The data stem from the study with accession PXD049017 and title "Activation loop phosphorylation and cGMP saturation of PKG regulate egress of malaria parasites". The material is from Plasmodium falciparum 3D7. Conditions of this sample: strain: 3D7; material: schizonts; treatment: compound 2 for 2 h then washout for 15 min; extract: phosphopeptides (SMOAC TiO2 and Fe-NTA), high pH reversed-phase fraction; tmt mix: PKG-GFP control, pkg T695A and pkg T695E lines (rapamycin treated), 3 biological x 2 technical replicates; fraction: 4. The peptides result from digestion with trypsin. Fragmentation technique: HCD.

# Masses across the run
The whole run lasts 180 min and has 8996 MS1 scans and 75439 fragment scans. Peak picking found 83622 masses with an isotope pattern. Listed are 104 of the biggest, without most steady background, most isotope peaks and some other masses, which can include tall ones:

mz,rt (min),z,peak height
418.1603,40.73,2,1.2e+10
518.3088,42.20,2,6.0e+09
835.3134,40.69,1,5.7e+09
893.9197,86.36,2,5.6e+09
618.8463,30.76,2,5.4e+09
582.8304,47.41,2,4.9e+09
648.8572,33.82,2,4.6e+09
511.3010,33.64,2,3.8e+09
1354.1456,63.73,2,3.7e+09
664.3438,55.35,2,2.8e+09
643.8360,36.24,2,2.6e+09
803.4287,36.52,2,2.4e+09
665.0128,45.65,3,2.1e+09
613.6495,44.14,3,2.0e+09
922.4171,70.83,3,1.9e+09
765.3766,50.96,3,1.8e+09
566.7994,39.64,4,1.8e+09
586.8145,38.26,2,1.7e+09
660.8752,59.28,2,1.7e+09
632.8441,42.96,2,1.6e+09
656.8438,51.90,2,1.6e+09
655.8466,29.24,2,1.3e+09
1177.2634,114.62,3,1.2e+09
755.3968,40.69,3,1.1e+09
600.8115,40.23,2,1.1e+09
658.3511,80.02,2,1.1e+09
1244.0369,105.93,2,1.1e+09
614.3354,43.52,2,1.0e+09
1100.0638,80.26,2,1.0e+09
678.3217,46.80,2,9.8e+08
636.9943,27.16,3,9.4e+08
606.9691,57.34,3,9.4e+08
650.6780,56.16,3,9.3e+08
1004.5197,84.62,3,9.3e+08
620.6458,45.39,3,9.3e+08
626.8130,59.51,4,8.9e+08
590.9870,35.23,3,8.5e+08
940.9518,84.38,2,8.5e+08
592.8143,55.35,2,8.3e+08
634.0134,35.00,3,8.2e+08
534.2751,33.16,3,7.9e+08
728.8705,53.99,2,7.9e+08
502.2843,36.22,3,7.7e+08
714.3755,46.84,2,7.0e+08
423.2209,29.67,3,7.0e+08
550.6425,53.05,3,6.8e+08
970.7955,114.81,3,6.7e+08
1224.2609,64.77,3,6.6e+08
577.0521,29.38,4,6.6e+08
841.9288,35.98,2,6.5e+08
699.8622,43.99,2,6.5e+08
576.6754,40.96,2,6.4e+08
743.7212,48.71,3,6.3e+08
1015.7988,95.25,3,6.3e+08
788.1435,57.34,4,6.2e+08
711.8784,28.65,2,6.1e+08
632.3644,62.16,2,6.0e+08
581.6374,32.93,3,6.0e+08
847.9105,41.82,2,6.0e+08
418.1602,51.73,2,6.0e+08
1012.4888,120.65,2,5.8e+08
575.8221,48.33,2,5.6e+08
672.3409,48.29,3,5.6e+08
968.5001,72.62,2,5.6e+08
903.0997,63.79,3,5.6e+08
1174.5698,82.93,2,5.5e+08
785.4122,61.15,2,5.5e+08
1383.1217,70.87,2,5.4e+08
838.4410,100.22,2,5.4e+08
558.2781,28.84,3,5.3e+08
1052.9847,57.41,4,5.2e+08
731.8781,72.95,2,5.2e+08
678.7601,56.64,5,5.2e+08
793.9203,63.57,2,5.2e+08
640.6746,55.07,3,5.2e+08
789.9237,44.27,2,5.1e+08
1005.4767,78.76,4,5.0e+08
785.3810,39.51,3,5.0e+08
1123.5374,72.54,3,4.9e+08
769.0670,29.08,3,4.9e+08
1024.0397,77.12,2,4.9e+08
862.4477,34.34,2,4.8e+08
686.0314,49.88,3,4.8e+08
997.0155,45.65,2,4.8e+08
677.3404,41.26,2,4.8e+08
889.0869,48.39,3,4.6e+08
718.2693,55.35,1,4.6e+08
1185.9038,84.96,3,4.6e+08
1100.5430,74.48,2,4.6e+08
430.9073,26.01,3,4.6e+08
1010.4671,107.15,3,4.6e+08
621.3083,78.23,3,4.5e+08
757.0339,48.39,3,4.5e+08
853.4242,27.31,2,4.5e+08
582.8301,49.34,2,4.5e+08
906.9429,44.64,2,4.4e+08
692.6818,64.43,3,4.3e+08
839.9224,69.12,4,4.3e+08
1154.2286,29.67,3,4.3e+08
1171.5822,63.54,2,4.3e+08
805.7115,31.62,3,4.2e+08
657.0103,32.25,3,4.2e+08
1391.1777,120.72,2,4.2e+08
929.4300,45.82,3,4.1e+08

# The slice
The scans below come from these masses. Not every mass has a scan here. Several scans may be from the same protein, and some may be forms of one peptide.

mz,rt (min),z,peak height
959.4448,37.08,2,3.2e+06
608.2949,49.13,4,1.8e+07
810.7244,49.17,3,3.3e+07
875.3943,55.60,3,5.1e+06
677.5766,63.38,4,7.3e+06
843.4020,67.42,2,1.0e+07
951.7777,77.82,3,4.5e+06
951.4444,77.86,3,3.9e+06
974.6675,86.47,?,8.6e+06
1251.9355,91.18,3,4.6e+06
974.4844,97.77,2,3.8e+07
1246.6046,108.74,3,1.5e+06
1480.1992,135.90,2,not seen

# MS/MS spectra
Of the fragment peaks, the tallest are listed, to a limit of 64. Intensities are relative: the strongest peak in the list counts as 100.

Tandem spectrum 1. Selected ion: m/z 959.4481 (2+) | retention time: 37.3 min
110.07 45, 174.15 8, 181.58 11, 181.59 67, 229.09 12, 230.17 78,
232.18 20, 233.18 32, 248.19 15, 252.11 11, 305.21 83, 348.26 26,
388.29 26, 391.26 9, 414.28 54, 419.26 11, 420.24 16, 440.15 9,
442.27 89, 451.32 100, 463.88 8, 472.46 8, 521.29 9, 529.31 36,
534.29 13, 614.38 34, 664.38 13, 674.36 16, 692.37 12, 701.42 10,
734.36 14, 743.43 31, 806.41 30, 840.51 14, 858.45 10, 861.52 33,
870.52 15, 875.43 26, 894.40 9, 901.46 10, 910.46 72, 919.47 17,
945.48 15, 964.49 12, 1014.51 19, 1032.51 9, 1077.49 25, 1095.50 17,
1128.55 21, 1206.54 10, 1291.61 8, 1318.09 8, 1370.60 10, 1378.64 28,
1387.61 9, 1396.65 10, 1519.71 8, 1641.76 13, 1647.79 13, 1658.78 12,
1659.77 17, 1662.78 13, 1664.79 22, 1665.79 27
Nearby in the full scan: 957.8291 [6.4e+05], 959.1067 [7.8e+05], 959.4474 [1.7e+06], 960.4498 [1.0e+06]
Matched peaks:
451.32: y1
614.38: y2
743.43: y3
858.45: y4
945.48: y5
442.27: b1
529.31: b2
692.37: b3
806.41: b4
1014.51: y6-H3PO4
1128.55: y7-H3PO4
1291.61: y8-H3PO4
1378.64: y9-H3PO4
674.36: b3-H2O
875.43: b5-H3PO4
1077.49: b7-H3PO4
1206.54: b8-H3PO4
414.28: a1
664.38: a3
910.46: precursor-H3PO4++
110.07: Imm-H
305.21: intact tag
Match: [+304.2071]-HSYNS[+79.9663]SDEYK[+304.2071] - 90% or [+304.2071]-HSYNSS[+79.9663]DEYK[+304.2071] - 5%
Protein: Cyclin-dependent kinase 2 homolog (PF3D7_0417800, Q8I1Q9)

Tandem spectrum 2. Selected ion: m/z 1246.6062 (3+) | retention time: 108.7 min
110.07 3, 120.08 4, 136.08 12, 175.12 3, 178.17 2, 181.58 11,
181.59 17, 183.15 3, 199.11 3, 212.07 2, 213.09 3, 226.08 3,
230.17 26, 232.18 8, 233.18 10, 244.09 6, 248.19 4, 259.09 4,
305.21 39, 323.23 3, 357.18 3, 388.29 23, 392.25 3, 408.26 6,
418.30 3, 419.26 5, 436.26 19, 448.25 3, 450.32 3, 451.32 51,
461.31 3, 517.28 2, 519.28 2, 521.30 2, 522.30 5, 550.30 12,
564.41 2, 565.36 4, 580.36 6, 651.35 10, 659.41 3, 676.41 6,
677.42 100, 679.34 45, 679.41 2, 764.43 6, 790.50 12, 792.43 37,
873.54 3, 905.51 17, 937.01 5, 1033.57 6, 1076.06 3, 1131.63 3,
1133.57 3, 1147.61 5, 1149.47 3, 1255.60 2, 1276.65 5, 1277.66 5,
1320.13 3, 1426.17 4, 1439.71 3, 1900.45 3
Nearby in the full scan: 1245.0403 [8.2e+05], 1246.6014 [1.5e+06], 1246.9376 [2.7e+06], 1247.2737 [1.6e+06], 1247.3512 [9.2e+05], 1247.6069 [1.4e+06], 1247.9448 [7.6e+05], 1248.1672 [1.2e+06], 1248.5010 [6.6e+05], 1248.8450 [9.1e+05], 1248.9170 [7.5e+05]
Matched peaks:
451.32: y1
580.36: y2
677.42: y3
790.50: y4
436.26: b1
550.30: b2
679.34: b3
792.43: b4
905.51: b5
1033.57: b6
1147.61: b7
1276.65: b8
1439.71: b9
659.41: y3-H2O
873.54: y5-H3PO4
1131.63: y7-H3PO4
408.26: a1
522.30: a2
651.35: a3
764.43: a4
226.08: NE-H2O internal
244.09: NE internal
259.09: EE internal
357.18: NEI internal
136.08: Imm-Y
305.21: intact tag
1277.66: b8 iso1
Match: [+304.2071]-MNEIIQNEYK[+304.2071]YDDEDEET[+79.9663]IPEK[+304.2071] - 90% or [+304.2071]-MNEIIQNEYK[+304.2071]Y[+79.9663]DDEDEETIPEK[+304.2071] - 5%
Protein: Pantothenate transporter (PF3D7_0206200, O96156)

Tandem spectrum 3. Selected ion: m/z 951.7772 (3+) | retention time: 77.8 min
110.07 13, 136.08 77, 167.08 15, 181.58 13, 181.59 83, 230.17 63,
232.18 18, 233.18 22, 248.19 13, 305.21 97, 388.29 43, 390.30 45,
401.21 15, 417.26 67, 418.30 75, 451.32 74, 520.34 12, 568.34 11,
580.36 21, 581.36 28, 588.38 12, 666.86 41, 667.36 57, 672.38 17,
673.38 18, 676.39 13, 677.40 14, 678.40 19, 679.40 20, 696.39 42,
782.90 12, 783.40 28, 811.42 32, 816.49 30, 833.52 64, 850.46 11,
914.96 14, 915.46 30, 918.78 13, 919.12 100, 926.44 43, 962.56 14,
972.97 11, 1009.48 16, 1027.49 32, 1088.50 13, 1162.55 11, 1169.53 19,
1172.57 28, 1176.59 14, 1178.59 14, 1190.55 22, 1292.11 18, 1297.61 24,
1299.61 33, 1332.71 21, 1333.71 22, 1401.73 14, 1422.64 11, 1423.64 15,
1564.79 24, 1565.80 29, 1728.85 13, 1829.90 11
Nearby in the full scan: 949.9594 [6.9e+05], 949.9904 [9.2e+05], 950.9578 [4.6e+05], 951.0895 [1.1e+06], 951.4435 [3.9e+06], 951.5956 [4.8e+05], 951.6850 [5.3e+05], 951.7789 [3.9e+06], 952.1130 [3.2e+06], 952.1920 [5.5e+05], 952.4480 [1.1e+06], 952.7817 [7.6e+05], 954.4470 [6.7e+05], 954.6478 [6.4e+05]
Matched peaks:
451.32: y1
580.36: y2
833.52: y4
417.26: y4++
962.56: y5
1332.71: y9
666.86: y9++
418.30: b1
581.36: b2
696.39: b3
811.42: b4
926.44: b5
1027.49: b6
1190.55: b7
816.49: y4-NH3
1401.73: y10-H3PO4
1564.79: y11-H3PO4
782.90: y11-H3PO4++
914.96: y13-H3PO4++
1009.48: b6-H2O
1422.64: b9-H3PO4
390.30: a1
1162.55: a7
918.78: precursor-H3PO4+++
136.08: Imm-Y
305.21: intact tag
667.36: y9++ iso1
783.40: y11-H3PO4++ iso1
915.46: y13-H3PO4++ iso1
919.12: precursor-H3PO4+++ iso1
1333.71: y9 iso1
1423.64: b9-H3PO4 iso1
1565.80: y11-H3PO4 iso1
Match: [+304.2071]-LYDDDTYYS[+79.9663]PSGEEPREK[+304.2071] as its M+1 isotope - 99%
Protein: DNA 3'-5' helicase (PF3D7_0918600, Q8I2W7)

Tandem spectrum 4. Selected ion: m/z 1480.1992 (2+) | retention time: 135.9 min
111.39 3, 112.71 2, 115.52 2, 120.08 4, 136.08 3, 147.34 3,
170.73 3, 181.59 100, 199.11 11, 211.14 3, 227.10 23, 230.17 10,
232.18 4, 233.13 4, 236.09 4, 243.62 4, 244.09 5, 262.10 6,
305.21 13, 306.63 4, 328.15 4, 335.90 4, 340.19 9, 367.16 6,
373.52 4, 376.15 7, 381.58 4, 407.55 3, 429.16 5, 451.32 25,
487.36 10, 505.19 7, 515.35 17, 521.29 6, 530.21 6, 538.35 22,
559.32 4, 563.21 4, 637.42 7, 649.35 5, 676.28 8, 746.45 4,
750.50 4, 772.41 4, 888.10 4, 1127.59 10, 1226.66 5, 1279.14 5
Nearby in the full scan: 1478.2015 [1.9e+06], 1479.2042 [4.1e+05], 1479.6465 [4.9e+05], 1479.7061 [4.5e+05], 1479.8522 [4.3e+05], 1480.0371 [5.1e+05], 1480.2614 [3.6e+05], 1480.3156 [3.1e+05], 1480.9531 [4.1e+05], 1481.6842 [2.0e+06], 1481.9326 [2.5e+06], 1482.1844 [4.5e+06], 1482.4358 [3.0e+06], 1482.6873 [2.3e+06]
Matched peaks: -
Match: unknown

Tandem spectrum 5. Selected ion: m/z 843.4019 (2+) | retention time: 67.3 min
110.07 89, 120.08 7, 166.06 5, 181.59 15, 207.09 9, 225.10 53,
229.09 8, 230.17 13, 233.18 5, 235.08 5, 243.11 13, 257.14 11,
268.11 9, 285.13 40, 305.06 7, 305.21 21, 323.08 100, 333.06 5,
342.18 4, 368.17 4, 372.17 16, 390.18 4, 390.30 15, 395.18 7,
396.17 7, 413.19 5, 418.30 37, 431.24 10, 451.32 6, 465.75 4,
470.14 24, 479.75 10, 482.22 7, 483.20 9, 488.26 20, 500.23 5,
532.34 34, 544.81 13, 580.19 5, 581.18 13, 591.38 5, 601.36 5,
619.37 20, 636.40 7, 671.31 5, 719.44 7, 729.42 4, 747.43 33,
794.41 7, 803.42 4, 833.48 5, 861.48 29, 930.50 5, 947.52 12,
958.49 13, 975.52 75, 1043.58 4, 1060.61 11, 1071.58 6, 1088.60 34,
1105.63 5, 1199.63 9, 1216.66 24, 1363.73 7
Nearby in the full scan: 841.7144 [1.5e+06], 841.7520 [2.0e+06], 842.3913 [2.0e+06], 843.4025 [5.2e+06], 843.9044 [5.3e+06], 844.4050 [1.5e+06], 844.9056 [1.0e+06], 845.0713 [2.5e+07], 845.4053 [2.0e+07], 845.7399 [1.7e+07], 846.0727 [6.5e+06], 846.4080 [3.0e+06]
Matched peaks:
323.08: y2
470.14: y3
418.30: b1
532.34: b2
619.37: b3
747.43: b4
861.48: b5
975.52: b6
1088.60: b7
1216.66: b8
1363.73: b9
225.10: y2-H3PO4
305.06: y2-H2O
372.17: y3-H3PO4
500.23: y4-H3PO4
580.19: y4-H2O
581.18: y4-NH3
601.36: b3-H2O
729.42: b4-H2O
958.49: b6-NH3
1071.58: b7-NH3
1199.63: b8-NH3
390.30: a1
591.38: a3
719.44: a4
833.48: a5
947.52: a6
1060.61: a7
794.41: precursor-H3PO4++
229.09: NN internal
243.11: QN internal
257.14: FH-CO internal
285.13: FH internal
342.18: NNI internal
413.19: QFH internal
110.07: Imm-H
120.08: Imm-F
305.21: intact tag
Match: [+304.2071]-LNSQNNIQFHS[+79.9663] - 99%
Protein: Cyclin-dependent kinase 2 homolog (PF3D7_0417800, Q8I1Q9)

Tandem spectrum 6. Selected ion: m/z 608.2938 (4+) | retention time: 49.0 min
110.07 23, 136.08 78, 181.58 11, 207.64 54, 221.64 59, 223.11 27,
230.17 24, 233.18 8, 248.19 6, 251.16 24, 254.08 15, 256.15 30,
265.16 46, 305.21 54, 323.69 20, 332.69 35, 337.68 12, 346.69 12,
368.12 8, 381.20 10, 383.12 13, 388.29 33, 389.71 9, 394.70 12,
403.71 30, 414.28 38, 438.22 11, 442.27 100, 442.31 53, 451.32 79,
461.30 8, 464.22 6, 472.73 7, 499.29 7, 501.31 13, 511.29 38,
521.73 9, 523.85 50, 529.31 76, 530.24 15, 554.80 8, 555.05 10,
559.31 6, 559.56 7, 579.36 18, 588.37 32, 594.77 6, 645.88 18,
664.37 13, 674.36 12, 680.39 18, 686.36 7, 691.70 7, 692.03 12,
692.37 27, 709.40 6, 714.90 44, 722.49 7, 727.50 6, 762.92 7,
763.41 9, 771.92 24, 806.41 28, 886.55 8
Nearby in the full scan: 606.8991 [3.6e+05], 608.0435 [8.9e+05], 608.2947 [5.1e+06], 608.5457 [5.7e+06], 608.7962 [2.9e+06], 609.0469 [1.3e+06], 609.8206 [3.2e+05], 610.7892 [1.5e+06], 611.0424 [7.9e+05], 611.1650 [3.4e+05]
Against scan 1, the neutral mass is about 512.26 Da heavier. Shared peaks include scan 1's b1, b2, b3, b4 and y1.
Matched peaks:
451.32: y1
442.31: y2++
523.85: y3++
588.37: y4++
645.88: y5++
442.27: b1
221.64: b1++
529.31: b2
265.16: b2++
692.37: b3
346.69: b3++
806.41: b4
403.71: b4++
579.36: y4-H2O++
680.39: y6-H3PO4++
511.29: b2-H2O
256.15: b2-H2O++
674.36: b3-H2O
337.68: b3-H2O++
394.70: b4-H2O++
438.22: b5-H3PO4++
414.28: a1
501.31: a2
664.37: a3
110.07: Imm-H
136.08: Imm-Y
305.21: intact tag
Match: [+304.2071]-HSYNS[+79.9663]S[+79.9663]DEYK[+304.2071]K[+304.2071] - 99%
Protein: Cyclin-dependent kinase 2 homolog (PF3D7_0417800, Q8I1Q9)

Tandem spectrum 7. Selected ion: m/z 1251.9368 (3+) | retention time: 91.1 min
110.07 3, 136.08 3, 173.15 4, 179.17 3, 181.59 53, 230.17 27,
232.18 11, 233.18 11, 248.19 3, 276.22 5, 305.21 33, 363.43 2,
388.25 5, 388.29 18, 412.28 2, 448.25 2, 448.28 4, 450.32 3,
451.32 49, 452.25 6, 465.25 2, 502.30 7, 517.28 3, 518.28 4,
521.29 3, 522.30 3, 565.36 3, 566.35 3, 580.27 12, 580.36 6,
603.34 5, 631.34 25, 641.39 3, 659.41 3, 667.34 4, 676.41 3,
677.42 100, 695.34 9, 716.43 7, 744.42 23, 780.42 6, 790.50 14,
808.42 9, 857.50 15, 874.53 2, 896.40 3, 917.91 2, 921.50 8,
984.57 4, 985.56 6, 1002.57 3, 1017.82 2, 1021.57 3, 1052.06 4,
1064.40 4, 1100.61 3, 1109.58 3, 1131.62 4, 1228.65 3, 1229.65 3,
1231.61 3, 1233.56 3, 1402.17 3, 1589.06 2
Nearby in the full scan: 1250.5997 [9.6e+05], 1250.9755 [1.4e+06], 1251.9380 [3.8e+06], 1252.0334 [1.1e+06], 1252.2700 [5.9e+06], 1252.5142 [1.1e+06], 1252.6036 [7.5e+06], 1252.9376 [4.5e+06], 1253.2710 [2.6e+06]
Against scan 2, this peptide measures about 15.99 Da heavier. Shared peaks include scan 2's y1, y2, y3 and y4. Moved by the same mass: scan 2's b1 to 452.25, b3 to 695.34, b4 to 808.42, b5 to 921.50.
Matched peaks:
451.32: y1
580.36: y2
677.42: y3
790.50: y4
452.25: b1
695.34: b3
808.42: b4
921.50: b5
659.41: y3-H2O
1002.57: y6-H3PO4
1131.62: y7-H3PO4
502.30: b2-CH4SO
631.34: b3-CH4SO
744.42: b4-CH4SO
857.50: b5-CH4SO
985.56: b6-CH4SO
1228.65: b8-CH4SO
667.34: a3
780.42: a4
136.08: Imm-Y
305.21: intact tag
1229.65: b8-CH4SO iso1
Match: [+304.2071]-M[+15.9949]NEIIQNEYK[+304.2071]YDDEDEET[+79.9663]IPEK[+304.2071] - 75% or [+304.2071]-M[+15.9949]NEIIQNEY[+79.9663]K[+304.2071]YDDEDEETIPEK[+304.2071] - 10% or [+304.2071]-M[+15.9949]NEIIQNEYK[+304.2071]Y[+79.9663]DDEDEETIPEK[+304.2071] - 5%
Protein: Pantothenate transporter (PF3D7_0206200, O96156)

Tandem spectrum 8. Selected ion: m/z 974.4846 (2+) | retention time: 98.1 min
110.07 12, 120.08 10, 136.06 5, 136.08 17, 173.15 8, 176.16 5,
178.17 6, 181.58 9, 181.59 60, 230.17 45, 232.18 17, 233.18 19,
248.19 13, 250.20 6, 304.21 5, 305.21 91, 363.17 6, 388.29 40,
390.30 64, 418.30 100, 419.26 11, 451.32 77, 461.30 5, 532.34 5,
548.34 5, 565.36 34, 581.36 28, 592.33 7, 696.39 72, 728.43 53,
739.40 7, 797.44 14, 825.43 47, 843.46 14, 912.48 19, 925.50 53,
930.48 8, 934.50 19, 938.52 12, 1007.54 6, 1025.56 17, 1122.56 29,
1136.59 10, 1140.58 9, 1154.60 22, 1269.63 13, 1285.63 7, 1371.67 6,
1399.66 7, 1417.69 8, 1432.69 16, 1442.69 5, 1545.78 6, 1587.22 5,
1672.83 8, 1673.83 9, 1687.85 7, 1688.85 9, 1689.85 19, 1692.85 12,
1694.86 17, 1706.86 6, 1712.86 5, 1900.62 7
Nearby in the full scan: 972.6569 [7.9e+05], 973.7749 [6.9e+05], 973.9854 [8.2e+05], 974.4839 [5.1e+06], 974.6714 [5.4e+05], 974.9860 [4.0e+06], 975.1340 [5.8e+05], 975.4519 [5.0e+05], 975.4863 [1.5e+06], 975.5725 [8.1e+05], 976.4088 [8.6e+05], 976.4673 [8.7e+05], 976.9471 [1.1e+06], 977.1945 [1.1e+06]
Matched peaks:
451.32: y1
565.36: y2
728.43: y3
843.46: y4
418.30: b1
581.36: b2
696.39: b3
825.43: b4
938.52: b5
548.34: y2-NH3
912.48: y5-H3PO4
1025.56: y6-H3PO4
1154.60: y7-H3PO4
1269.63: y8-H3PO4
1432.69: y9-H3PO4
1007.54: b6-H3PO4
1122.56: b7-H3PO4
1285.63: b8-H3PO4
1399.66: b9-H3PO4
390.30: a1
797.44: a4
925.50: precursor-H3PO4++
136.08: Imm-Y
305.21: intact tag
Match: [+304.2071]-IYDELS[+79.9663]DYNK[+304.2071] - 99%
Protein: Cyclin-dependent kinase 2 homolog (PF3D7_0417800, Q8I1Q9)

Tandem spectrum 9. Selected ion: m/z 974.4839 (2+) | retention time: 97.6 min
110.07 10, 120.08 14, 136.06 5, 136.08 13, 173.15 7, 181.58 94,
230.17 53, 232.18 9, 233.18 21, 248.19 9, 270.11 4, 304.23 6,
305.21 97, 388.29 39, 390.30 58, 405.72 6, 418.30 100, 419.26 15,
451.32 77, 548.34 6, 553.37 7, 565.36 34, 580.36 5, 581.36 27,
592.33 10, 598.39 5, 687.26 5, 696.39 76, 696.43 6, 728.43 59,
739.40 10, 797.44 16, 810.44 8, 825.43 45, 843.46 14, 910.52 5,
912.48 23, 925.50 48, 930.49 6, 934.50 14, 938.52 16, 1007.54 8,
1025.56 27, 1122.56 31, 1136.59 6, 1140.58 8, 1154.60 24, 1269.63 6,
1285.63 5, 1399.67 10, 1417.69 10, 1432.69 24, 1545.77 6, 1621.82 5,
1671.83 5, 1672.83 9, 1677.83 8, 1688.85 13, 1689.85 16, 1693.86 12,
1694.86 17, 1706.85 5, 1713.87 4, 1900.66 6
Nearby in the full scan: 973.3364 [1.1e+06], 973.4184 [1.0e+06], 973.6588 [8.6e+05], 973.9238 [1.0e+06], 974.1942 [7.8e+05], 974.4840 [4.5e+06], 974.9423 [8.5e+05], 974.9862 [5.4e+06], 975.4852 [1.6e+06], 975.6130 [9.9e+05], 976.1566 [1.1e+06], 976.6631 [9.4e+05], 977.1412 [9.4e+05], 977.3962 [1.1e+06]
The same precursor as scan 8. The peaks in common include that scan's b2, b3, b4, b5, y1, y2, y3 and y4.
Matched peaks:
451.32: y1
565.36: y2
728.43: y3
843.46: y4
418.30: b1
581.36: b2
696.39: b3
825.43: b4
938.52: b5
548.34: y2-NH3
912.48: y5-H3PO4
1025.56: y6-H3PO4
1154.60: y7-H3PO4
1269.63: y8-H3PO4
1432.69: y9-H3PO4
1007.54: b6-H3PO4
1122.56: b7-H3PO4
1285.63: b8-H3PO4
1399.67: b9-H3PO4
390.30: a1
553.37: a2
797.44: a4
910.52: a5
925.50: precursor-H3PO4++
136.08: Imm-Y
305.21: intact tag
Match: [+304.2071]-IYDELS[+79.9663]DYNK[+304.2071] - 99%
Protein: Cyclin-dependent kinase 2 homolog (PF3D7_0417800, Q8I1Q9)

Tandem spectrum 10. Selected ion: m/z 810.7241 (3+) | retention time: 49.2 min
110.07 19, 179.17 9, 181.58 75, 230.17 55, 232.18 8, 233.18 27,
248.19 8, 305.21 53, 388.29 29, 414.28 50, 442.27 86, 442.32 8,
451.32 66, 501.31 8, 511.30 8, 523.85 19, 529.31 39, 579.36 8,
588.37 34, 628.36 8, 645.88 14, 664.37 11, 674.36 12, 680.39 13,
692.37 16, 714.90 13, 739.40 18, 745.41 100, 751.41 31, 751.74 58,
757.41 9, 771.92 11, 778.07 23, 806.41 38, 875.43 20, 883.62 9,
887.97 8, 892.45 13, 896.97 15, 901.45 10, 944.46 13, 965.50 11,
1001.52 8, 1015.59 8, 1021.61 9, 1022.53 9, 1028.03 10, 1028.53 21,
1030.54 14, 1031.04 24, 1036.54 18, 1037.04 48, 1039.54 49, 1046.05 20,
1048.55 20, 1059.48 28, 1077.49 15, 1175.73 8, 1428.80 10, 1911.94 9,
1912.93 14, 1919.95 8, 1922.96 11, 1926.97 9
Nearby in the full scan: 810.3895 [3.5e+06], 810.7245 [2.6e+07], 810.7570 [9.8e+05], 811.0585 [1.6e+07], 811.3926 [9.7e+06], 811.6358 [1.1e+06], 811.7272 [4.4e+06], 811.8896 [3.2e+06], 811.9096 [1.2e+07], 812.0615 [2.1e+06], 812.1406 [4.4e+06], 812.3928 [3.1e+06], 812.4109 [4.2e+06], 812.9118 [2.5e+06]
Same neutral mass as scan 6, in a different charge state and at about the same time. Recurring here: scan 6's b2, b3, b4, y1, y2++, y3++, y4++ and y5++.
Matched peaks:
451.32: y1
883.62: y2
442.32: y2++
523.85: y3++
1175.73: y4
588.37: y4++
645.88: y5++
442.27: b1
529.31: b2
692.37: b3
806.41: b4
579.36: y4-H2O++
680.39: y6-H3PO4++
511.30: b2-H2O
674.36: b3-H2O
875.43: b5-H3PO4
414.28: a1
501.31: a2
664.37: a3
778.07: precursor-H3PO4+++
110.07: Imm-H
305.21: intact tag
Match: [+304.2071]-HSYNS[+79.9663]S[+79.9663]DEYK[+304.2071]K[+304.2071] - 99%
Protein: Cyclin-dependent kinase 2 homolog (PF3D7_0417800, Q8I1Q9)

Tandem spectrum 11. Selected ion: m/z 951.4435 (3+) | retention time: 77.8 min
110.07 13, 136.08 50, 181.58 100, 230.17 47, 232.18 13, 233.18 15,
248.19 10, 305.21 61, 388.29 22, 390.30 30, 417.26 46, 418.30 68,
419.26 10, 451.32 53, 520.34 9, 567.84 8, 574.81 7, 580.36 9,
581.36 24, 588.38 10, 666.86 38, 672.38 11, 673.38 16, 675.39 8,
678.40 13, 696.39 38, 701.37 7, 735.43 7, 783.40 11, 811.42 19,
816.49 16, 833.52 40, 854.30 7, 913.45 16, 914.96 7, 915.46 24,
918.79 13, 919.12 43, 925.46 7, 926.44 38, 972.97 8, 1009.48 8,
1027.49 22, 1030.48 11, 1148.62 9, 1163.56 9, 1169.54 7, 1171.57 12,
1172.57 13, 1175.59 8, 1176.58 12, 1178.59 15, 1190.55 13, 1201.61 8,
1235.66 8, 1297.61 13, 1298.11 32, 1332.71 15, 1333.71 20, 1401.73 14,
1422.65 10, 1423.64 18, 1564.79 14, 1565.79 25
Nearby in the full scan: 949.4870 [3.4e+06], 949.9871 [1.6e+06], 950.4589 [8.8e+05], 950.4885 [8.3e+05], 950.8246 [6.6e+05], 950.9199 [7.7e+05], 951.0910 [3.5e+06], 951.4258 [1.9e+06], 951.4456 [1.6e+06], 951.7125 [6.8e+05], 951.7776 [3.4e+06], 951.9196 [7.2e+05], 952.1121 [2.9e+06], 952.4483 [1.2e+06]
Matched peaks:
451.32: y1
580.36: y2
833.52: y4
417.26: y4++
1148.62: y7
574.81: y7++
1235.66: y8
1332.71: y9
666.86: y9++
418.30: b1
581.36: b2
696.39: b3
811.42: b4
926.44: b5
1027.49: b6
1190.55: b7
816.49: y4-NH3
1401.73: y10-H3PO4
701.37: y10-H3PO4++
1564.79: y11-H3PO4
914.96: y13-H3PO4++
1009.48: b6-H2O
1422.65: b9-H3PO4
390.30: a1
918.79: precursor-H3PO4+++
136.08: Imm-Y
305.21: intact tag
1333.71: y9 iso1
1565.79: y11-H3PO4 iso1
Match: [+304.2071]-LYDDDTYYS[+79.9663]PSGEEPREK[+304.2071] - 99%
Protein: DNA 3'-5' helicase (PF3D7_0918600, Q8I2W7)

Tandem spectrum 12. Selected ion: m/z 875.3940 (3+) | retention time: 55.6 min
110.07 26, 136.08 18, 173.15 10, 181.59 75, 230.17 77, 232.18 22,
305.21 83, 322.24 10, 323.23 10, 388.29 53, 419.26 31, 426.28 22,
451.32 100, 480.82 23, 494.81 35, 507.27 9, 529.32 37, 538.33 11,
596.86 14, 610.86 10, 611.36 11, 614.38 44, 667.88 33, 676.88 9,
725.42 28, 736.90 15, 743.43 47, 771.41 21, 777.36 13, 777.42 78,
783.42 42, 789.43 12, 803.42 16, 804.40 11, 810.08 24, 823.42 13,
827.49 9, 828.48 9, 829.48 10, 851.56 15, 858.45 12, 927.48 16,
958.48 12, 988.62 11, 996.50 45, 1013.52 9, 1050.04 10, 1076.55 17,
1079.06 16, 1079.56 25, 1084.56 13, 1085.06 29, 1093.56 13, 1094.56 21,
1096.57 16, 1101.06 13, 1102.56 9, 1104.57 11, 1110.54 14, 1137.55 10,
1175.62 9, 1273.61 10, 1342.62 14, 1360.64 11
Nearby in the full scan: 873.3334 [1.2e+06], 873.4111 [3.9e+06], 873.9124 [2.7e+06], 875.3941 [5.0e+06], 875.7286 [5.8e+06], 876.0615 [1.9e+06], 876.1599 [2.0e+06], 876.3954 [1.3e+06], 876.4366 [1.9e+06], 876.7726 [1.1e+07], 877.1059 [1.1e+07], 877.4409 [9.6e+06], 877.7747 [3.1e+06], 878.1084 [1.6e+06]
Relative to scan 1, this peptide measures about 706.28 Da heavier. The peaks in common include scan 1's y1, y2, y3 and y4.
Matched peaks:
451.32: y1
614.38: y2
743.43: y3
858.45: y4
419.26: b1
851.56: b2
426.28: b2++
988.62: b3
494.81: b3++
725.42: y3-H2O
927.48: y5-H3PO4
529.32: b4-H3PO4++
610.86: b5-H3PO4++
667.88: b6-H3PO4++
110.07: Imm-H
136.08: Imm-Y
305.21: intact tag
611.36: b5-H3PO4++ iso1
Match: [+304.2071]-NK[+304.2071]HS[+79.9663]YNS[+79.9663]S[+79.9663]DEYK[+304.2071] - 98%
Protein: Cyclin-dependent kinase 2 homolog (PF3D7_0417800, Q8I1Q9)

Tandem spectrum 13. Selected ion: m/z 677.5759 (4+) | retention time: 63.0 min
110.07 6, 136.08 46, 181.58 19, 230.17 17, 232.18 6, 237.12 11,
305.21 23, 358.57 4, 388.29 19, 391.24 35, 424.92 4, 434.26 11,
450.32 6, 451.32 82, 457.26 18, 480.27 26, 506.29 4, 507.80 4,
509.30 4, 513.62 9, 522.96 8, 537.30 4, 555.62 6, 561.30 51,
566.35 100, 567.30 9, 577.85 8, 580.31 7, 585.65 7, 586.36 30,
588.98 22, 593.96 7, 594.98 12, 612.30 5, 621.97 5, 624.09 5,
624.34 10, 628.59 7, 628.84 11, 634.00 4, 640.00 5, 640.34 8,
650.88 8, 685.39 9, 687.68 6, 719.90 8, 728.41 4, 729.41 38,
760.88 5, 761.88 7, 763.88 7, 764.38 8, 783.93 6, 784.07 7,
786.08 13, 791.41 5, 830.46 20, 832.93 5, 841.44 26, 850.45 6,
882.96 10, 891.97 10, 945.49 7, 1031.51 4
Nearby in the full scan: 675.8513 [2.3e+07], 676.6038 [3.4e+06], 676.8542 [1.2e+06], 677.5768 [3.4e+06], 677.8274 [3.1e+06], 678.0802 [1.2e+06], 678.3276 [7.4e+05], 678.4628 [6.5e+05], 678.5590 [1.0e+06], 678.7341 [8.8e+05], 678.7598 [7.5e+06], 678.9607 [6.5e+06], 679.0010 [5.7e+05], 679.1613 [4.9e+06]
Matched peaks:
451.32: y1
566.35: y2
729.41: y3
830.46: y4
945.49: y5
586.36: b4++
391.24: b4+++
650.88: b5++
434.26: b5+++
577.85: b4-NH3++
685.39: b6-H3PO4++
136.08: Imm-Y
305.21: intact tag
Match: [+304.2071]-RK[+304.2071]YDES[+79.9663]S[+79.9663]QDTYDK[+304.2071] - 98%
Protein: Cyclin-dependent kinase 2 homolog (PF3D7_0417800, Q8I1Q9)

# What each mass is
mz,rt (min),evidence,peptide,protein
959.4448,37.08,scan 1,[+304.2071]-HSYNS[+79.9663]SDEYK[+304.2071] (site uncertain),Cyclin-dependent kinase 2 homolog (Q8I1Q9)
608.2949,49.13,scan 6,[+304.2071]-HSYNS[+79.9663]S[+79.9663]DEYK[+304.2071]K[+304.2071],Cyclin-dependent kinase 2 homolog (Q8I1Q9)
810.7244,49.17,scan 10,[+304.2071]-HSYNS[+79.9663]S[+79.9663]DEYK[+304.2071]K[+304.2071],Cyclin-dependent kinase 2 homolog (Q8I1Q9)
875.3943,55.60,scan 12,[+304.2071]-NK[+304.2071]HS[+79.9663]YNS[+79.9663]S[+79.9663]DEYK[+304.2071],Cyclin-dependent kinase 2 homolog (Q8I1Q9)
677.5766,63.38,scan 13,[+304.2071]-RK[+304.2071]YDES[+79.9663]S[+79.9663]QDTYDK[+304.2071],Cyclin-dependent kinase 2 homolog (Q8I1Q9)
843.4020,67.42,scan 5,[+304.2071]-LNSQNNIQFHS[+79.9663],Cyclin-dependent kinase 2 homolog (Q8I1Q9)
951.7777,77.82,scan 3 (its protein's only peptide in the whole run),[+304.2071]-LYDDDTYYS[+79.9663]PSGEEPREK[+304.2071] as its M+1 isotope,DNA 3'-5' helicase (Q8I2W7) (rests on one peptide)
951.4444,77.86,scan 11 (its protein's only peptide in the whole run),[+304.2071]-LYDDDTYYS[+79.9663]PSGEEPREK[+304.2071],DNA 3'-5' helicase (Q8I2W7) (rests on one peptide)
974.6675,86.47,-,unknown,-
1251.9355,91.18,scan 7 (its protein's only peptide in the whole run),[+304.2071]-M[+15.9949]NEIIQNEYK[+304.2071]YDDEDEET[+79.9663]IPEK[+304.2071] (site uncertain),Pantothenate transporter (O96156) (rests on one peptide)
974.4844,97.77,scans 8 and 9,[+304.2071]-IYDELS[+79.9663]DYNK[+304.2071],Cyclin-dependent kinase 2 homolog (Q8I1Q9)
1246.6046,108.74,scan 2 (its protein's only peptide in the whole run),[+304.2071]-MNEIIQNEYK[+304.2071]YDDEDEET[+79.9663]IPEK[+304.2071] (site uncertain),Pantothenate transporter (O96156) (rests on one peptide)
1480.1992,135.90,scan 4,unknown,-

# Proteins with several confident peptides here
- Scans 1, 5, 6, 8, 9, 10, 12 and 13: 6 peptides of Cyclin-dependent kinase 2 homolog (PF3D7_0417800, Q8I1Q9). These scans cover residues 41-53, 103-112, 140-152 and 689-699 of its 699 residues.